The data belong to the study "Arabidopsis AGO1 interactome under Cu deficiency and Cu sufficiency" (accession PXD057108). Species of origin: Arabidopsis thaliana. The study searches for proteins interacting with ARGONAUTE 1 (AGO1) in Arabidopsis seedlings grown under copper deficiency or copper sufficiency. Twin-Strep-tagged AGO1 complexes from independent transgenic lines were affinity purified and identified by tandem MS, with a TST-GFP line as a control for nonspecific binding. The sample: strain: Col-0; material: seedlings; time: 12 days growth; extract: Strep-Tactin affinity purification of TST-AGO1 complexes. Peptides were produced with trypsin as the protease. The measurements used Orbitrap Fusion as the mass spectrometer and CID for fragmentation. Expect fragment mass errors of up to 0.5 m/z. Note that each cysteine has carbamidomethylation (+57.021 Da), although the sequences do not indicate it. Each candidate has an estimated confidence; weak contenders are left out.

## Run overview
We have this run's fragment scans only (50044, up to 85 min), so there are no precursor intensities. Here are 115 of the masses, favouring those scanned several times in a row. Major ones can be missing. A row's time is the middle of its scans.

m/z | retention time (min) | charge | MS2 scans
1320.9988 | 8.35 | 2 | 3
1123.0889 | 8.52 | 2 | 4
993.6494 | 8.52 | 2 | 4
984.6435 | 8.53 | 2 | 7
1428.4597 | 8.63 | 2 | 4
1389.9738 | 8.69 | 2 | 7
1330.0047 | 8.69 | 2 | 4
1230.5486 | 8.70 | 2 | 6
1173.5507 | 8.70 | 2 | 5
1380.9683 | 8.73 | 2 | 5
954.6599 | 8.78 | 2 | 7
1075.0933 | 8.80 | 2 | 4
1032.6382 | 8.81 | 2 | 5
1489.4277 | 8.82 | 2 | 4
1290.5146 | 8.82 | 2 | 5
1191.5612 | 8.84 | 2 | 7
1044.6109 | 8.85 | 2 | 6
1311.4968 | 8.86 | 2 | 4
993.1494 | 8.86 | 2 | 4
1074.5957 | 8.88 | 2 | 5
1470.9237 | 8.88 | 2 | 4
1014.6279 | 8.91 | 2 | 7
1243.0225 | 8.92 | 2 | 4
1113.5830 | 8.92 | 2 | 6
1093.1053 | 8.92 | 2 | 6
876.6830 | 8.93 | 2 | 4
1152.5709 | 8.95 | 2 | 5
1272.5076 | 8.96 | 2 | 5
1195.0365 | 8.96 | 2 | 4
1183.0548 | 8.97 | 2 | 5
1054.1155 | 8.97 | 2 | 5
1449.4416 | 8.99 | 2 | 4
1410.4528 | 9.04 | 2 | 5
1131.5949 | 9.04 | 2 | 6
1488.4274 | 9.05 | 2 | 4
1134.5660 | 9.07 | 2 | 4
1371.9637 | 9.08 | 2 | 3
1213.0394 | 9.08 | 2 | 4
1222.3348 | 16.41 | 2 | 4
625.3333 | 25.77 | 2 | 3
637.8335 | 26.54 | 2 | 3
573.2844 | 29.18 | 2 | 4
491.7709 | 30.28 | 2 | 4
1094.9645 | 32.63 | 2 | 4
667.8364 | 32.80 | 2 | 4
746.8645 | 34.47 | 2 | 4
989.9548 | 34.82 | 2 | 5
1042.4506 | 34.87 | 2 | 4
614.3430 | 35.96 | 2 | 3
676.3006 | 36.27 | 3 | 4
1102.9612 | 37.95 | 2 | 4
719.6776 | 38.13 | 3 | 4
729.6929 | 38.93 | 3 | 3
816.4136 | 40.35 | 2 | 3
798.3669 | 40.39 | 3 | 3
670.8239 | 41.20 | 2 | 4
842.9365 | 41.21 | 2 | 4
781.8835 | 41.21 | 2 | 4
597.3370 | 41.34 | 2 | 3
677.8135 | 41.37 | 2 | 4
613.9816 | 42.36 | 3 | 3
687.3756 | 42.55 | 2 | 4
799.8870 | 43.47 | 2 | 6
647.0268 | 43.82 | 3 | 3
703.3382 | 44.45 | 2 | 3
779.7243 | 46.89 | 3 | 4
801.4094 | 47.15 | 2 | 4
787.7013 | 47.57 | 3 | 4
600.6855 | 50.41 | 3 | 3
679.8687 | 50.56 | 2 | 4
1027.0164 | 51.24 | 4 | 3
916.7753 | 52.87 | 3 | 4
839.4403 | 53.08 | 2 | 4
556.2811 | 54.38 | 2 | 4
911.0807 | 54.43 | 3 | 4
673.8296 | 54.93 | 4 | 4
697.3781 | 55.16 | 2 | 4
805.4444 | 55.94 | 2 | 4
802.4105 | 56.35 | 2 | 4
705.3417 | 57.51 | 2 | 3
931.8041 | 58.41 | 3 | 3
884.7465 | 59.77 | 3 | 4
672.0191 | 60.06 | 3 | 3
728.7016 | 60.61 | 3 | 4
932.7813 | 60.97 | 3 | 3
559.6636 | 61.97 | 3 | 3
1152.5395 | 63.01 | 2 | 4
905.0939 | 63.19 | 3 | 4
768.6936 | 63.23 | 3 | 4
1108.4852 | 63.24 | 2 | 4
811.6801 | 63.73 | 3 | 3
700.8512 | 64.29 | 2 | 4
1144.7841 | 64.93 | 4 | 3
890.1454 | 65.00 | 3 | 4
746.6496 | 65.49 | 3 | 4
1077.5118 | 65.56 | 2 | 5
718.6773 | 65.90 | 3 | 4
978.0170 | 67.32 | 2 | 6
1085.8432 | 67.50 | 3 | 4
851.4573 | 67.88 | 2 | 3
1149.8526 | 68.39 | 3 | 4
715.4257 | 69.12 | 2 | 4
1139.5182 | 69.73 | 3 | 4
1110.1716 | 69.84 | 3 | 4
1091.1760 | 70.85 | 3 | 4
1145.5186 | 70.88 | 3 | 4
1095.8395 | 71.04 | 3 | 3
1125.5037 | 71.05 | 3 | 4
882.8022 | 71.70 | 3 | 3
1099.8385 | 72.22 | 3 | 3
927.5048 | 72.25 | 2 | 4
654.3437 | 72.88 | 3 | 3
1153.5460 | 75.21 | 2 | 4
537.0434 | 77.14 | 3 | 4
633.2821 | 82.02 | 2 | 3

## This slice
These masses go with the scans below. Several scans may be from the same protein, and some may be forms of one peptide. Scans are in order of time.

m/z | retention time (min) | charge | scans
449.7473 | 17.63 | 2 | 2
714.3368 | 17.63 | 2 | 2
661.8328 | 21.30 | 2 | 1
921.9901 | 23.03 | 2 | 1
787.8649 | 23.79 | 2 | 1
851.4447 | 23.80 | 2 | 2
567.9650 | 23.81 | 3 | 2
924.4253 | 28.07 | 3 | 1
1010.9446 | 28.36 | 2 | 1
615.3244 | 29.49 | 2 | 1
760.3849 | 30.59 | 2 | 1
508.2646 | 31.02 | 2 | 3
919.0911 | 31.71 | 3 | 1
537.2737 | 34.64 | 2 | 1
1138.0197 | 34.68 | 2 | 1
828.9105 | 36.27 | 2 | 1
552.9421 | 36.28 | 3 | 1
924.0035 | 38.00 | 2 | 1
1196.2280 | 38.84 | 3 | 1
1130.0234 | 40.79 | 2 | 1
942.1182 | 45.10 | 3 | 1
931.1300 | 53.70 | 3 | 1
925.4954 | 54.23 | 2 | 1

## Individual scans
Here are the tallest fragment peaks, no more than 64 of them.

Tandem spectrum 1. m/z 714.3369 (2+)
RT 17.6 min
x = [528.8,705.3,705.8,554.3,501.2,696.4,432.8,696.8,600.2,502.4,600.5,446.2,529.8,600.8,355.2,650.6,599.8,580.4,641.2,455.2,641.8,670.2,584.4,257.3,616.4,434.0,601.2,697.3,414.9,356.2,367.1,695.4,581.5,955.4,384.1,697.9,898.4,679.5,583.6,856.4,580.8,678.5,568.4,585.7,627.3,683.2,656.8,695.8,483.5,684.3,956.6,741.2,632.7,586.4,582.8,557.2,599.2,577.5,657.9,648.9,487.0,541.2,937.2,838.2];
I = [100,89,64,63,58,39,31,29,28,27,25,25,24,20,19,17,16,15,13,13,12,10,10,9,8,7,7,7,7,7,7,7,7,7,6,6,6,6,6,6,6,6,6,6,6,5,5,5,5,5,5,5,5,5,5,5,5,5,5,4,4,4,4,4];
Fragment ions:
* 554.3 = y4
* 898.4 = y8
* 955.4 = y9
* 600.8 = y12²⁺
* 584.4 = b12²⁺
* 641.2 = b13²⁺
* 384.1 = b4-H2O
* 455.2 = b5-H2O
* 599.2 = b7-H2O
* 600.2 = b7-NH3
* 670.2 = b8-H2O
* 741.2 = b9-H2O
* 856.4 = b10-H2O
* 705.3 = precursor-H2O²⁺
Assignment: (+42.01)-ANSSAGSAADHRNK (probable)
Protein: Protein ESSENTIAL FOR POTEXVIRUS ACCUMULATION 1 (EXA1, Q9FMM3)

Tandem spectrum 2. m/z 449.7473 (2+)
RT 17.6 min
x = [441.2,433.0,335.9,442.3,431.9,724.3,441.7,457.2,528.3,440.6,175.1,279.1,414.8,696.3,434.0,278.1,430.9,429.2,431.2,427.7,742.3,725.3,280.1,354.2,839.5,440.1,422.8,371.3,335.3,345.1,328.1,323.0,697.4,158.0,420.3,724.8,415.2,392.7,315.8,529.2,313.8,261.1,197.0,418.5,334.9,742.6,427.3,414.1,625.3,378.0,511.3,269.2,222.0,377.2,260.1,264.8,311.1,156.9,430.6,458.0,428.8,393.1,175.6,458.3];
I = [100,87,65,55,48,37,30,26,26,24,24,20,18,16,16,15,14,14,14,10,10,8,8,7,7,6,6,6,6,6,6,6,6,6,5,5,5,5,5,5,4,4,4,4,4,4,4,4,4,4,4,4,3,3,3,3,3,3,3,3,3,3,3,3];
Fragment ions:
* 175.1 = y1
* 371.3 = y3
* 742.3 = y7
* 328.1 = b3
* 457.2 = b4
* 528.3 = b5
* 625.3 = b6
* 724.3 = b7
* 354.2 = y3-NH3
* 197.0 = b2-NH3
* 311.1 = b3-NH3
* 440.1 = b4-NH3
* 511.3 = b5-NH3
* 429.2 = a4
* 696.3 = a7
* 440.6 = precursor-H2O²⁺
* 529.2 = b5 13C
Assignment: RGNEAPVR (secure)
Protein: Protein ESSENTIAL FOR POTEXVIRUS ACCUMULATION 1 (EXA1, Q9FMM3)

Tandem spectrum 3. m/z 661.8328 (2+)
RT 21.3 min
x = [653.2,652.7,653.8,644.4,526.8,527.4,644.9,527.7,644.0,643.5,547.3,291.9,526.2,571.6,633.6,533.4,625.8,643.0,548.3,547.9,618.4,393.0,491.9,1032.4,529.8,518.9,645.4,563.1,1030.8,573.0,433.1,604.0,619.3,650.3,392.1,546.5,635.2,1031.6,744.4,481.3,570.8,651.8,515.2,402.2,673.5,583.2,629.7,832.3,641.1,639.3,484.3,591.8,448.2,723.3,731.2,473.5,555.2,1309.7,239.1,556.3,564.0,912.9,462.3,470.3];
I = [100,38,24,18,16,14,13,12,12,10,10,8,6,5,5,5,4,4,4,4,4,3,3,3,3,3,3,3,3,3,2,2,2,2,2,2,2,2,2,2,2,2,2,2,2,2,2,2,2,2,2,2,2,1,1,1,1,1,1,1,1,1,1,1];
Fragment ions:
* 650.3 = b6
* 653.2 = precursor-H2O²⁺
Assignment: QQANHAAEAINR (probable)
Protein: Regulator of chromosome condensation (RCC1) family with FYVE zinc finger domain-containing protein (At5g19420, F4K148)

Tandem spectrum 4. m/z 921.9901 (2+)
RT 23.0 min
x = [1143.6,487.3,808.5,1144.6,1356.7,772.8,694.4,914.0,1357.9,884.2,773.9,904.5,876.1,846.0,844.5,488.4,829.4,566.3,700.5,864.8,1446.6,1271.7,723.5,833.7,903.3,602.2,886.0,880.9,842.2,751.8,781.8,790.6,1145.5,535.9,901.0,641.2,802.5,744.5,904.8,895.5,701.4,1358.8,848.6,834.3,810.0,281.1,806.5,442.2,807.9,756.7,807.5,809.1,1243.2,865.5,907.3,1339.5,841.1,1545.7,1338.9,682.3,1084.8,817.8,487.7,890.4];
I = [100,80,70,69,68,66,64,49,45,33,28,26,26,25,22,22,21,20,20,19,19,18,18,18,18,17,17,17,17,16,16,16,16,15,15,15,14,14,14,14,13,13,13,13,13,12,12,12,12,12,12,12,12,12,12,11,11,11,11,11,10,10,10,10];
Fragment ions:
* 487.3 = y5
* 602.2 = y6
* 1143.6 = y11
* 1271.7 = y13
* 723.5 = y15²⁺
* 772.8 = y16²⁺
* 829.4 = y17²⁺
* 700.5 = b8
* 1356.7 = b14
* 806.5 = b17²⁺
* 1144.6 = y11 13C
Assignment: GKIVSSGAPQTSKDGPTGR (secure)
Protein: Protein ESSENTIAL FOR POTEXVIRUS ACCUMULATION 1 (EXA1, Q9FMM3)

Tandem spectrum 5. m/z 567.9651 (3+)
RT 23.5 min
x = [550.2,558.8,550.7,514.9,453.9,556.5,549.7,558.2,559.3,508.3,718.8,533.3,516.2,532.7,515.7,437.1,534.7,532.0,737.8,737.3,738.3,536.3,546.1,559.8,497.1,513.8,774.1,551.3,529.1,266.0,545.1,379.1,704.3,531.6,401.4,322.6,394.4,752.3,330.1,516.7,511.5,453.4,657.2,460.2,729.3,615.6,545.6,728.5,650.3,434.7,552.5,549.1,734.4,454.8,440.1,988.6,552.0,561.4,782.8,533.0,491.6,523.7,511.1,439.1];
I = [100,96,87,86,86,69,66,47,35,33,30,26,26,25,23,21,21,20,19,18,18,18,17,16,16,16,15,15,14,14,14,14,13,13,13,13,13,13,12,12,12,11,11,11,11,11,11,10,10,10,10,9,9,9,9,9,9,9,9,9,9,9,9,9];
Fragment ions:
* 401.4 = y3
* 529.1 = y4
* 657.2 = y5
* 650.3 = y10²⁺
* 718.8 = y11²⁺
* 782.8 = y12²⁺
Assignment: HQHKQEEQQQLLR (probable)
Protein: Protein ESSENTIAL FOR POTEXVIRUS ACCUMULATION 1 (EXA1, Q9FMM3)

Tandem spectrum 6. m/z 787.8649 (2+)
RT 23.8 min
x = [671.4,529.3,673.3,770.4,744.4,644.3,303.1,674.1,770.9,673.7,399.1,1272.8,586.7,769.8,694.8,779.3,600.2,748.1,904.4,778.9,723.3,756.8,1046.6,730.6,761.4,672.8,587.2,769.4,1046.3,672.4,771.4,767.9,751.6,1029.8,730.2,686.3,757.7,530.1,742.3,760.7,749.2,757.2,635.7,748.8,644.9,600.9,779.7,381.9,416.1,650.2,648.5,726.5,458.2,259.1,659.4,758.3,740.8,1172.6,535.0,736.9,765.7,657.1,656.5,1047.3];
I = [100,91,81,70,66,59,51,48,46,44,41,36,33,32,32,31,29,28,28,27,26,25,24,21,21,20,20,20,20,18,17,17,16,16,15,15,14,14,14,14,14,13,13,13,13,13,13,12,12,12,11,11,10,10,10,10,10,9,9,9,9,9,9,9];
Fragment ions:
* 303.1 = y2
* 529.3 = y4
* 600.2 = y5
* 671.4 = y6
* 1172.6 = y11
* 586.7 = y11²⁺
* 694.8 = y13²⁺
* 904.4 = b8
* 1046.6 = b10
* 1272.8 = b12
* 769.4 = y7-NH3
* 644.3 = y12²⁺ or b6-NH3
* 779.3 = precursor-H2O²⁺
* 530.1 = y4 13C
* 672.4 = y6 13C
Assignment: WTDSGNKDAAPEQR (secure)
Protein: Protein ESSENTIAL FOR POTEXVIRUS ACCUMULATION 1 (EXA1, Q9FMM3)

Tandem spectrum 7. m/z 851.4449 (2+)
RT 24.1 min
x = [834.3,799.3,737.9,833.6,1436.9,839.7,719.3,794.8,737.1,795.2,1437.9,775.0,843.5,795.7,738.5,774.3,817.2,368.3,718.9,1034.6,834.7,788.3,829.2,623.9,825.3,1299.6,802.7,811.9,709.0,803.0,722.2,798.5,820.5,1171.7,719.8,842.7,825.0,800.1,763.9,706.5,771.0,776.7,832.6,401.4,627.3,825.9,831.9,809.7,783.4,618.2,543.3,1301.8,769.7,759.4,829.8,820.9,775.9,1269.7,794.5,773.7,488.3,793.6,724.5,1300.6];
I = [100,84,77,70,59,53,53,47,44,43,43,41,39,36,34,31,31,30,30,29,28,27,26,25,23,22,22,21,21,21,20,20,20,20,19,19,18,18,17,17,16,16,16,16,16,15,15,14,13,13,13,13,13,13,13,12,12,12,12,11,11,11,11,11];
Fragment ions:
* 401.4 = y3
* 1171.7 = y9
* 1299.6 = y10
* 1436.9 = y11
* 719.3 = y11²⁺
* 788.3 = b6
* 842.7 = precursor-H2O²⁺
* 1300.6 = y10 13C
* 1437.9 = y11 13C
Assignment: HQHKQEEQQQLLR (probable)
Protein: Protein ESSENTIAL FOR POTEXVIRUS ACCUMULATION 1 (EXA1, Q9FMM3)

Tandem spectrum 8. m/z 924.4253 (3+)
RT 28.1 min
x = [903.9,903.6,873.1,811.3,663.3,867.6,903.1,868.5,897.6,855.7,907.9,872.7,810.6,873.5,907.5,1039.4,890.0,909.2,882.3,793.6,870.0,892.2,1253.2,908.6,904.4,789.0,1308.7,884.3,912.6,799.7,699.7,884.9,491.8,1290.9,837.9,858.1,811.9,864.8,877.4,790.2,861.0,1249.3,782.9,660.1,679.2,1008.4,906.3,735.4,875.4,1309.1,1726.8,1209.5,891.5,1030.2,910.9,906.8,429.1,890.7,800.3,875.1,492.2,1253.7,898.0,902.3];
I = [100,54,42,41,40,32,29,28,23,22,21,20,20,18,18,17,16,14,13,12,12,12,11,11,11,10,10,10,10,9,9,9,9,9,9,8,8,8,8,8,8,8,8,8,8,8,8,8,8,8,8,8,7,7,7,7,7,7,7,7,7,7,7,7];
Fragment ions:
* 867.6 = b8
* 491.8 = b9²⁺
* 882.3 = b16²⁺
Assignment: IRPAGSREDM(+15.99)TFGAEESKDESGETR (uncertain)
Protein: Protein ESSENTIAL FOR POTEXVIRUS ACCUMULATION 1 (EXA1, Q9FMM3), if the peptide is right

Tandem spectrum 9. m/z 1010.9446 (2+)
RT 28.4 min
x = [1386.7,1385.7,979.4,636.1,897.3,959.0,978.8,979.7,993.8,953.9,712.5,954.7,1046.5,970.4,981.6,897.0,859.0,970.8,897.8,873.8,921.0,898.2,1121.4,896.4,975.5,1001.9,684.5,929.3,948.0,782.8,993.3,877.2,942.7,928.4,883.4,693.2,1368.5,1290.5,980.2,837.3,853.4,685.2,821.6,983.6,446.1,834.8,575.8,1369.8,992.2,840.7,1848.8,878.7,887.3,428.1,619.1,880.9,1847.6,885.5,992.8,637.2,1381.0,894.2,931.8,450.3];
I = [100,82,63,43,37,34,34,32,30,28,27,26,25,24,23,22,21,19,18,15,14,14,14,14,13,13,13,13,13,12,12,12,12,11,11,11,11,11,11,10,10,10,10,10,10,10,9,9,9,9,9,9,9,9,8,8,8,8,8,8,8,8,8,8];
Fragment ions:
* 712.5 = y6
* 883.4 = y8
* 1046.5 = y9
* 1385.7 = y12
* 931.8 = y17²⁺
* 636.1 = b7
* 975.5 = b10
* 684.5 = y12-H2O²⁺
* 446.1 = b5-H2O
* 1121.4 = b11-NH3
* 1001.9 = precursor-H2O²⁺
* 637.2 = b7 13C
Assignment: TGM(+15.99)GTGDPNQYGNHSDVVR (probable)
Protein: Protein ESSENTIAL FOR POTEXVIRUS ACCUMULATION 1 (EXA1, Q9FMM3)

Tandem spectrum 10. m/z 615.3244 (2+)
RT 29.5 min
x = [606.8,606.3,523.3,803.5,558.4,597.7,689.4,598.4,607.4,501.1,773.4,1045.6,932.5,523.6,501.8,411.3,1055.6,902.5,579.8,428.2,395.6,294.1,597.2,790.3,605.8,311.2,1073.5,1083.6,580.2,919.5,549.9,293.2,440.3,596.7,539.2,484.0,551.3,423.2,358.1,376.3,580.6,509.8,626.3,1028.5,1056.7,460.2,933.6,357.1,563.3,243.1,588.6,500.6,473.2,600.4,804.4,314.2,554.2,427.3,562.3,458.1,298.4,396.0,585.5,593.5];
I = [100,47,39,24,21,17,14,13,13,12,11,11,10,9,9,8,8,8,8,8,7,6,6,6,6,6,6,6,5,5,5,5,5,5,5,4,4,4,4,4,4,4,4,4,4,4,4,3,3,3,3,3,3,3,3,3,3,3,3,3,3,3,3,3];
Fragment ions:
* 428.2 = y3
* 790.3 = y6
* 919.5 = y7
* 558.4 = y9²⁺
* 311.2 = b3
* 440.3 = b4
* 1055.6 = b9
* 411.3 = y3-NH3
* 539.2 = y4-NH3
* 626.3 = y5-NH3
* 773.4 = y6-NH3
* 293.2 = b3-H2O
* 294.1 = b3-NH3
* 423.2 = b4-NH3
* 606.3 = precursor-H2O²⁺
* 1056.7 = b9 13C
Assignment: NPVEFSQPRR (probable)
Protein: Protein ESSENTIAL FOR POTEXVIRUS ACCUMULATION 1 (EXA1, Q9FMM3)

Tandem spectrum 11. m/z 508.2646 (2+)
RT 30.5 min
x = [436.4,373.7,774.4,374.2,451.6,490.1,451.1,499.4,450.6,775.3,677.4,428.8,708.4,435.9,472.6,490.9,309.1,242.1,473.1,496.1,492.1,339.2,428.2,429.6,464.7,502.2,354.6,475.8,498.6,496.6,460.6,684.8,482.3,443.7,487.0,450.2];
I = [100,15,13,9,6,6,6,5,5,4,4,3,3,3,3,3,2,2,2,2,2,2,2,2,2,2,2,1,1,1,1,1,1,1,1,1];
Fragment ions:
* 677.4 = y7
* 774.4 = y8
* 242.1 = b3
* 436.4 = y9²⁺ or b5
* 499.4 = precursor-H2O²⁺
* 775.3 = y8 13C
Assignment: SGPPPGFTGAK (probable)
Protein: Protein ESSENTIAL FOR POTEXVIRUS ACCUMULATION 1 (EXA1, Q9FMM3)

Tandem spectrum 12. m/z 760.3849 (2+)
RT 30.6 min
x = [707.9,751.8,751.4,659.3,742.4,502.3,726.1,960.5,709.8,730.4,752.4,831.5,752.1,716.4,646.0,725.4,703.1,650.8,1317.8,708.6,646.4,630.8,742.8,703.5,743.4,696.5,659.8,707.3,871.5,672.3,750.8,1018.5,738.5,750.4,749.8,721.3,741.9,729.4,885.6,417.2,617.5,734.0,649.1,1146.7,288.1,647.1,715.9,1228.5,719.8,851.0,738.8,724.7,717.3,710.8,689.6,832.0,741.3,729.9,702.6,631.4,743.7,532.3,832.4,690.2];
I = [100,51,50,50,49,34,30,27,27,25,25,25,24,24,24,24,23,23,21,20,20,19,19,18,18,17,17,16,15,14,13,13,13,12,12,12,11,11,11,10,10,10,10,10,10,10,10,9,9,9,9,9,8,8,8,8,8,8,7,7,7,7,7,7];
Fragment ions:
* 502.3 = y4
* 617.5 = y5
* 730.4 = y6
* 831.5 = y7
* 960.5 = y8
* 1146.7 = y10
* 630.8 = y11²⁺
* 1317.8 = y12
* 659.3 = y12²⁺
* 709.8 = y13²⁺
* 1018.5 = b10
* 672.3 = b7-NH3
* 1228.5 = b12-NH3
* 532.3 = a6
* 751.8 = precursor-H2O²⁺
Assignment: TTGNGEETLDNLKK (secure)
Protein: Protein ESSENTIAL FOR POTEXVIRUS ACCUMULATION 1 (EXA1, Q9FMM3)

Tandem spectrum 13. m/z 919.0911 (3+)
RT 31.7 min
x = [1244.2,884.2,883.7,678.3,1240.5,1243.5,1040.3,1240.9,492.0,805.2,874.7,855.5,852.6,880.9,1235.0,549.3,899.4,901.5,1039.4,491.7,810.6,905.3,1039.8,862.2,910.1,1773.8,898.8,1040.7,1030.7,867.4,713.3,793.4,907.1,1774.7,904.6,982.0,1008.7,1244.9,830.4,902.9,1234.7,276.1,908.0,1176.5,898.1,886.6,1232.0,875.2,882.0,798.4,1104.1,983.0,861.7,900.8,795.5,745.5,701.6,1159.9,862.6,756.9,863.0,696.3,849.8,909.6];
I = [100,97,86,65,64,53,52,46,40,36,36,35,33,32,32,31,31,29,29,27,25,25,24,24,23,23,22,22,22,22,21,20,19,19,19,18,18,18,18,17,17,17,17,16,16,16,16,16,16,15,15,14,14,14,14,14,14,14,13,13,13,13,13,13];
Fragment ions:
* 276.1 = y2
* 549.3 = y5
* 678.3 = y6
* 793.4 = y7
* 1008.7 = y9
* 1773.8 = y16
* 1159.9 = y21²⁺
* 1243.5 = y23²⁺
* 867.4 = b8
* 492.0 = b9²⁺
* 745.5 = b14²⁺
* 874.7 = b16²⁺
* 982.0 = b18²⁺
* 1039.4 = b19²⁺
* 1104.1 = b20²⁺
* 1176.5 = b22²⁺
* 1240.5 = b23²⁺
* 1234.7 = y23-H2O²⁺
* 1030.7 = b19-H2O²⁺
* 1774.7 = y16 13C
Assignment: IRPAGSREDMTFGAEESKDESGETR (probable)
Protein: Protein ESSENTIAL FOR POTEXVIRUS ACCUMULATION 1 (EXA1, Q9FMM3)

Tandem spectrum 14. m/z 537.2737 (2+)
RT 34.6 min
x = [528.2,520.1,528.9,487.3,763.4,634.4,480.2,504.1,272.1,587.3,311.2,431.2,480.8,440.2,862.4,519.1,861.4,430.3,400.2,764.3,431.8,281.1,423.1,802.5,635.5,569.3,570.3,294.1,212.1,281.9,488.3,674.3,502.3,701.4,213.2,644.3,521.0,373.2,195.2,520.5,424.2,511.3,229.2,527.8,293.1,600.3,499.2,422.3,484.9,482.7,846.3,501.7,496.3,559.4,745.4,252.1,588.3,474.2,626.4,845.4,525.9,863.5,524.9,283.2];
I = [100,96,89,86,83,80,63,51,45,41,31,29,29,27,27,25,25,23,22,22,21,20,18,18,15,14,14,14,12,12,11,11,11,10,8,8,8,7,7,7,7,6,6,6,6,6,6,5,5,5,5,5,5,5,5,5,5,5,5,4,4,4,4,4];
Relative to scan 10, this peptide measures about 156.10 Da lighter. The peaks in common include scan 10's b3 and b4. Moved by the same mass, divided by the ion's charge: that scan's y3 to 272.1 (y2 here), y6 to 634.4 (y5 here), y7 to 763.4 (y6 here), y9²⁺ to 480.2 (y8²⁺ here).
Fragment ions:
* 272.1 = y2
* 400.2 = y3
* 487.3 = y4
* 634.4 = y5
* 763.4 = y6
* 862.4 = y7
* 431.8 = y7²⁺
* 480.2 = y8²⁺
* 212.1 = b2
* 311.2 = b3
* 440.2 = b4
* 587.3 = b5
* 674.3 = b6
* 802.5 = b7
* 745.4 = y6-H2O
* 845.4 = y7-NH3
* 195.2 = b2-NH3
* 293.1 = b3-H2O
* 294.1 = b3-NH3
* 422.3 = b4-H2O
* 569.3 = b5-H2O
* 528.2 = precursor-H2O²⁺
* 488.3 = y4 13C
* 588.3 = b5 13C
* 635.5 = y5 13C
* 764.3 = y6 13C
* 863.5 = y7 13C
Assignment: NPVEFSQPR (secure)
Protein: Protein ESSENTIAL FOR POTEXVIRUS ACCUMULATION 1 (EXA1, Q9FMM3)

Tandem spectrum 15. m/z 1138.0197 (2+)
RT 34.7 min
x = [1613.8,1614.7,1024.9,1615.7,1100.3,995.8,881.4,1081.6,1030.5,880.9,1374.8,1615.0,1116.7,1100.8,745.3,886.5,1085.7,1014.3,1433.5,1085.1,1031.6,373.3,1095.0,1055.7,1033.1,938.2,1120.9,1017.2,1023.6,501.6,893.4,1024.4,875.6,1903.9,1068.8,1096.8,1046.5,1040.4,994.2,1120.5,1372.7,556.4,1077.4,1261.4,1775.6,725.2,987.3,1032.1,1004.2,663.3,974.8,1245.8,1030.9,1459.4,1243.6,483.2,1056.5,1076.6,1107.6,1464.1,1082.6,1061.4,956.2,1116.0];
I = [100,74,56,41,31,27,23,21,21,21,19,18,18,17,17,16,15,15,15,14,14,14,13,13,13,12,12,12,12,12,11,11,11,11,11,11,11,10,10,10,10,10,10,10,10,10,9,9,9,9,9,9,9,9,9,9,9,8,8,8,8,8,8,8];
Fragment ions:
* 373.3 = y3
* 1030.5 = y9
* 1243.6 = y11
* 1372.7 = y12
* 1613.8 = y15
* 880.9 = y16²⁺
* 1245.8 = b12
* 483.2 = y4-H2O
* 886.5 = b9-NH3
* 1614.7 = y15 13C
Assignment: ESANLM(+15.99)PGSENVSENAQQPTR (probable)
Protein: Protein ESSENTIAL FOR POTEXVIRUS ACCUMULATION 1 (EXA1, Q9FMM3)

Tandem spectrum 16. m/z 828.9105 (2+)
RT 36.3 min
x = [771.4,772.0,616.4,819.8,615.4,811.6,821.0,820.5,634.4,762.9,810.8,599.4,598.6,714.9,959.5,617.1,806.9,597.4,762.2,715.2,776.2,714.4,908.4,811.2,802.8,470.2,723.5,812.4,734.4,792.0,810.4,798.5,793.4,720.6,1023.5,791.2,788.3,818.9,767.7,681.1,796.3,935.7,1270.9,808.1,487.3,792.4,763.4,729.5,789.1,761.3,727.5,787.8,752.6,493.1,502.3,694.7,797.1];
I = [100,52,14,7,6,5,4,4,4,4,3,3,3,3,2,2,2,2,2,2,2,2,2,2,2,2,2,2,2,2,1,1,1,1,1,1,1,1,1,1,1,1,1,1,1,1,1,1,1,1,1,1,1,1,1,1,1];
Fragment ions:
* 634.4 = y5
* 959.5 = y8
* 615.4 = y10²⁺
* 771.4 = y14²⁺
* 616.4 = y5-H2O
* 617.1 = y5-NH3
Assignment: DGPTGRNPVEFSQPR (secure)
Protein: Protein ESSENTIAL FOR POTEXVIRUS ACCUMULATION 1 (EXA1, Q9FMM3)

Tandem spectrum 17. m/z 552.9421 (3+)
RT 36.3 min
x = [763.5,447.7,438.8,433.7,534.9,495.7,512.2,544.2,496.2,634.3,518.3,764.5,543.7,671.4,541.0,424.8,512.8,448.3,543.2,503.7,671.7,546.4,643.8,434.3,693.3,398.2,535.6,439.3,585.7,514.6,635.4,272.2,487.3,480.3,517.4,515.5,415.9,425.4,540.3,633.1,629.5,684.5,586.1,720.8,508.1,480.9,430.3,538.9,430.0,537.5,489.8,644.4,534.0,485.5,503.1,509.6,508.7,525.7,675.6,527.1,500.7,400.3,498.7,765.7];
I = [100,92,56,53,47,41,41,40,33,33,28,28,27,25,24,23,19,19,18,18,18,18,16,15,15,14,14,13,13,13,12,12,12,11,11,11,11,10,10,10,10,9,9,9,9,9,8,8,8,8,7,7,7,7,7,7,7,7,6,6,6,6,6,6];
Compared with scan 14, this peptide measures about 583.27 Da heavier. Recurring here: that scan's y2, y3, y4, y5, y6 and y8²⁺.
Fragment ions:
* 272.2 = y2
* 400.3 = y3
* 487.3 = y4
* 634.3 = y5
* 763.5 = y6
* 480.3 = y8²⁺
* 537.5 = y9²⁺
* 643.8 = y11²⁺
* 495.7 = y13³⁺
* 398.2 = b8²⁺
* 447.7 = b9²⁺
* 512.2 = b10²⁺
* 585.7 = b11²⁺
* 629.5 = b12²⁺
* 693.3 = b13²⁺
* 438.8 = b9-H2O²⁺
* 635.4 = y5 13C
* 764.5 = y6 13C
Assignment: DGPTGRNPVEFSQPR (secure)
Protein: Protein ESSENTIAL FOR POTEXVIRUS ACCUMULATION 1 (EXA1, Q9FMM3)

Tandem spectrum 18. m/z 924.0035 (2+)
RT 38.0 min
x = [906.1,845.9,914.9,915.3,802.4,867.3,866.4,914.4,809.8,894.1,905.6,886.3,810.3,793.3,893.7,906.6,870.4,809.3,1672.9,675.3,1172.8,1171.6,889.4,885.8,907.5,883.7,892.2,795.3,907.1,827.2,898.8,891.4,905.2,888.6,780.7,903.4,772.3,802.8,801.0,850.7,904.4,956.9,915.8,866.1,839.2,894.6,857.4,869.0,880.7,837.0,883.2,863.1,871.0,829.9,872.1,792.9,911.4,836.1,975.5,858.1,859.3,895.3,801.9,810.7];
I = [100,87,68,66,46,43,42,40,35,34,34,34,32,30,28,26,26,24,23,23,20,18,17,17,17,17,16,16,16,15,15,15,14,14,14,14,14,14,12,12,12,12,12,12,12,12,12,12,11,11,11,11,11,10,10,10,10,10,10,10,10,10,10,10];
Fragment ions:
* 675.3 = y6
* 903.4 = y8
* 1171.6 = b10
* 772.3 = y7-H2O
* 802.4 = y14²⁺ or a7
* 914.9 = precursor-H2O²⁺
* 915.3 = precursor-NH3²⁺
Assignment: KDVFRPSLLDAESGRR at M+1 (favoured)
Protein: Protein ESSENTIAL FOR POTEXVIRUS ACCUMULATION 1 (EXA1, Q9FMM3), if the peptide is right

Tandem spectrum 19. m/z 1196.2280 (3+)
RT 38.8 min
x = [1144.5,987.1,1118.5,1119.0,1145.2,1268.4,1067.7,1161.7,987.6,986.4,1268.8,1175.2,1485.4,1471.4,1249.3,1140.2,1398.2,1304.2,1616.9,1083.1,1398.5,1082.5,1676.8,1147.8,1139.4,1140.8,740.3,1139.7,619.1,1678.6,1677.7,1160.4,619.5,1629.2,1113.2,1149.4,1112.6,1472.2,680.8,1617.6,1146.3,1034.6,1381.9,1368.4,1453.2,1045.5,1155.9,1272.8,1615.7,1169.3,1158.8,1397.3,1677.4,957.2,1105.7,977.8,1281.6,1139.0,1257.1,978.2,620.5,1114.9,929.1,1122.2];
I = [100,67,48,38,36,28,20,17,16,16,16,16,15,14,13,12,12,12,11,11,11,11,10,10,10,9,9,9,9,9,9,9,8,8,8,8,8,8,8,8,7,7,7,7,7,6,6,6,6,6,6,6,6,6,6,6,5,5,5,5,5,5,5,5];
Fragment ions:
* 619.1 = y5
* 680.8 = y13²⁺
* 986.4 = y20²⁺
* 1268.4 = y25²⁺
* 1471.4 = y29²⁺
* 1676.8 = y34²⁺
* 1118.5 = y34³⁺
* 1149.4 = b12
* 1616.9 = y16-NH3
* 929.1 = y19-H2O²⁺
* 1034.6 = b11-H2O
Assignment: M(+15.99)SPGGSIFTSAPNQSHPPGSASDKGESGPGEPPHLR (probable)
Protein: Protein ESSENTIAL FOR POTEXVIRUS ACCUMULATION 1 (EXA1, Q9FMM3)

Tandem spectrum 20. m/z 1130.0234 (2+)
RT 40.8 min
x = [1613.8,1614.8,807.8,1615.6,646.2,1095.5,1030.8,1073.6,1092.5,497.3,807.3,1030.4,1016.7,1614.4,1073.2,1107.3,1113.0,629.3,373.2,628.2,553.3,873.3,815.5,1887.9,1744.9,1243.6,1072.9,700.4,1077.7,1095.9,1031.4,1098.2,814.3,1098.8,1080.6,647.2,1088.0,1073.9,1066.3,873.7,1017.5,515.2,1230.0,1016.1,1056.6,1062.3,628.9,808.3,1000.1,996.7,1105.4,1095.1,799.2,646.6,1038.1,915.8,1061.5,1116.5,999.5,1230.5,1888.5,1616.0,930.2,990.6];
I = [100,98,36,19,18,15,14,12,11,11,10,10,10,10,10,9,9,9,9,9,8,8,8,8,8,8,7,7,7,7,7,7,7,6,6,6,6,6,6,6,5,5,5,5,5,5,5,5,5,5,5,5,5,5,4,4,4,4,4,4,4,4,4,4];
Relative to scan 15, the neutral mass is about 15.99 Da lighter. Shared peaks include scan 15's y3, y9, y11 and y15.
Fragment ions:
* 373.2 = y3
* 700.4 = y6
* 814.3 = y7
* 1030.8 = y9
* 1243.6 = y11
* 1613.8 = y15
* 807.8 = y15²⁺
* 1744.9 = y16
* 515.2 = b5
* 646.2 = b6
* 1016.7 = b10
* 497.3 = b5-H2O
* 628.2 = b6-H2O
* 999.5 = b10-NH3
* 629.3 = y5 or b6-NH3
* 1017.5 = b10 13C
Assignment: ESANLMPGSENVSENAQQPTR (probable)
Protein: Protein ESSENTIAL FOR POTEXVIRUS ACCUMULATION 1 (EXA1, Q9FMM3)

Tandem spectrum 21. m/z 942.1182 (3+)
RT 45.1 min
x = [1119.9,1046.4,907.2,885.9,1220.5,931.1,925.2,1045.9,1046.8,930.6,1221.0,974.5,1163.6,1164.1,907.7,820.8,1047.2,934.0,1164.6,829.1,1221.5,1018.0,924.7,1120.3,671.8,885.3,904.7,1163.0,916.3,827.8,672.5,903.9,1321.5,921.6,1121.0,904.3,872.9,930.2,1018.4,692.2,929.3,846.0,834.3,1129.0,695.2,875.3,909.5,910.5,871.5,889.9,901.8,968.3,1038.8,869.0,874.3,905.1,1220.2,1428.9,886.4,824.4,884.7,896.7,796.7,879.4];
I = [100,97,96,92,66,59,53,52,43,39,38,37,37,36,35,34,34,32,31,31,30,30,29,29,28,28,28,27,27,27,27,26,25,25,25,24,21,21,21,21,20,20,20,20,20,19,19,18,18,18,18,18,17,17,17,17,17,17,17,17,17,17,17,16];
Fragment ions:
* 671.8 = y12²⁺
* 930.6 = y17²⁺
* 1018.0 = y19²⁺
* 1046.4 = y20²⁺
* 1119.9 = y21²⁺
* 1163.0 = y22²⁺
* 1220.5 = y23²⁺
* 934.0 = b19²⁺
* 925.2 = b19-H2O²⁺
* 824.4 = y15²⁺ or b17-H2O²⁺
Assignment: SPSLNSFGSSPDYAAPSSNTLNRPNSR at M+1 (uncertain) or SPSLNSFGSSPDYAAPSSNTLN(+0.98)RPNSR (outside chance) or SPSLNSFGSSPDYAAPSSNTLNRPN(+0.98)SR (outside chance) or SPSLNSFGSSPDYAAPSSN(+0.98)TLNRPNSR (outside chance)
Protein: Regulator of chromosome condensation (RCC1) family with FYVE zinc finger domain-containing protein (At5g19420, F4K148)

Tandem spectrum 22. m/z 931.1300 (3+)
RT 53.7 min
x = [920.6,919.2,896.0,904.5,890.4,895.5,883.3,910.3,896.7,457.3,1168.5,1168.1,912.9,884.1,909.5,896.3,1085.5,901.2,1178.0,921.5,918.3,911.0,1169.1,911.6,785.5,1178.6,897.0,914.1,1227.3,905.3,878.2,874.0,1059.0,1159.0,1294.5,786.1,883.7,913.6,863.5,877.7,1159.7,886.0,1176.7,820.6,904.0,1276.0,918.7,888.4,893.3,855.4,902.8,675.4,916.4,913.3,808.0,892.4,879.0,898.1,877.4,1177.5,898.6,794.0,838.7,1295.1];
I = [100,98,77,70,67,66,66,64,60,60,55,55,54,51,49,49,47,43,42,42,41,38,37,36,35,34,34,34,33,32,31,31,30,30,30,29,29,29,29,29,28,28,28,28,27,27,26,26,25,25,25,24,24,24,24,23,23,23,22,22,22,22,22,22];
Fragment ions:
* 457.3 = y5
* 675.4 = y7
* 863.5 = y9
* 920.6 = y10
* 1178.6 = y24²⁺
* 1227.3 = y25²⁺
* 1276.0 = y26²⁺
* 883.3 = y27³⁺
* 808.0 = b16²⁺
* 901.2 = b18²⁺
* 1059.0 = b22²⁺
* 1168.5 = b24²⁺
* 921.5 = y10 13C
Assignment: SGPPPGFTGAKQNEFVDAAGTSAFPGVGK (probable)
Protein: Protein ESSENTIAL FOR POTEXVIRUS ACCUMULATION 1 (EXA1, Q9FMM3)

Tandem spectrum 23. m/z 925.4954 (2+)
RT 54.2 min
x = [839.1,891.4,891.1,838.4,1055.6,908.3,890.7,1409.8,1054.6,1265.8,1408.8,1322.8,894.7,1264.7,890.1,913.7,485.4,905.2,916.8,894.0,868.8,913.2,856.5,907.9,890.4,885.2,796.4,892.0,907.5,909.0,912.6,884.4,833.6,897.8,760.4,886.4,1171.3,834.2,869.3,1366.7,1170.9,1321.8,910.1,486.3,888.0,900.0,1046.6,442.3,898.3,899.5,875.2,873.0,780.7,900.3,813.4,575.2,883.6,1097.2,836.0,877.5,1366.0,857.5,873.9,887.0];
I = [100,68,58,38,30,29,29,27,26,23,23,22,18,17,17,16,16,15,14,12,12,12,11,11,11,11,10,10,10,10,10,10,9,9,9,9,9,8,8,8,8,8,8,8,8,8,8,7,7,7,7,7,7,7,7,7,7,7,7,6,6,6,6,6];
Fragment ions:
* 485.4 = y4
* 1054.6 = y9
* 1264.7 = y11
* 1321.8 = y12
* 1408.8 = y13
* 838.4 = y16²⁺
* 442.3 = b5
* 796.4 = b9
* 916.8 = precursor-H2O²⁺
Assignment: SSPAVSGPLPAWSQPIQK (probable)
Protein: Protein ESSENTIAL FOR POTEXVIRUS ACCUMULATION 1 (EXA1, Q9FMM3)

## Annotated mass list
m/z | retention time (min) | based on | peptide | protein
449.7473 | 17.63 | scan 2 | RGNEAPVR | EXA1
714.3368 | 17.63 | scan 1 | (+42.01)-ANSSAGSAADHRNK | EXA1
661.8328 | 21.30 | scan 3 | QQANHAAEAINR | Regulator of chromosome condensation (RCC1) family with FYVE zinc finger domain-containing protein (F4K148)
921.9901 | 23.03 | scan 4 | GKIVSSGAPQTSKDGPTGR | EXA1
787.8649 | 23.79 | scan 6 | WTDSGNKDAAPEQR | EXA1
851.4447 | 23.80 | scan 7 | HQHKQEEQQQLLR | EXA1
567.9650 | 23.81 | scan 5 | HQHKQEEQQQLLR | EXA1
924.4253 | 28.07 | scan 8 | IRPAGSREDM(+15.99)TFGAEESKDESGETR (uncertain) | EXA1, if the peptide is right
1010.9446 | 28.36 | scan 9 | TGM(+15.99)GTGDPNQYGNHSDVVR | EXA1
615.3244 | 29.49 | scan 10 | NPVEFSQPRR | EXA1
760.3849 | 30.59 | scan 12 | TTGNGEETLDNLKK | EXA1
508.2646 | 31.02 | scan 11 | SGPPPGFTGAK | EXA1
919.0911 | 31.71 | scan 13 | IRPAGSREDMTFGAEESKDESGETR | EXA1
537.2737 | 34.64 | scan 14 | NPVEFSQPR | EXA1
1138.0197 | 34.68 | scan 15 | ESANLM(+15.99)PGSENVSENAQQPTR | EXA1
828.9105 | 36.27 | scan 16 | DGPTGRNPVEFSQPR | EXA1
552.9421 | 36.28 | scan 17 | DGPTGRNPVEFSQPR | EXA1
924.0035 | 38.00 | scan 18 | KDVFRPSLLDAESGRR at M+1 (uncertain) | EXA1, if the peptide is right
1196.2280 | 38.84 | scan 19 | M(+15.99)SPGGSIFTSAPNQSHPPGSASDKGESGPGEPPHLR | EXA1
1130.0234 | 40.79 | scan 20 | ESANLMPGSENVSENAQQPTR | EXA1
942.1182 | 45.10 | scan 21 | SPSLNSFGSSPDYAAPSSNTLNRPNSR at M+1 (uncertain) | Regulator of chromosome condensation (RCC1) family with FYVE zinc finger domain-containing protein (F4K148)
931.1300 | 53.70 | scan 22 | SGPPPGFTGAKQNEFVDAAGTSAFPGVGK | EXA1
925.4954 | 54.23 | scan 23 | SSPAVSGPLPAWSQPIQK | EXA1

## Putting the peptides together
- Scans 1, 2, 4, 5, 6, 7, 9, 10, 11, 12, 13, 14, 15, 16, 17, 19, 20, 22 and 23: 16 peptides of Protein ESSENTIAL FOR POTEXVIRUS ACCUMULATION 1 (EXA1, Q9FMM3). These scans cover residues 2-15, 52-84, 153-166, 262-297, 356-409, 430-437, 607-635, 728-748, 765-782 and 880-892 of its 1714 residues. Scans 8 and 18 may belong here too.
- Scans 3 and 21: 2 peptides of Regulator of chromosome condensation (RCC1) family with FYVE zinc finger domain-containing protein (At5g19420, F4K148). These scans cover residues 985-1011 and 1040-1051 of its 1139 residues.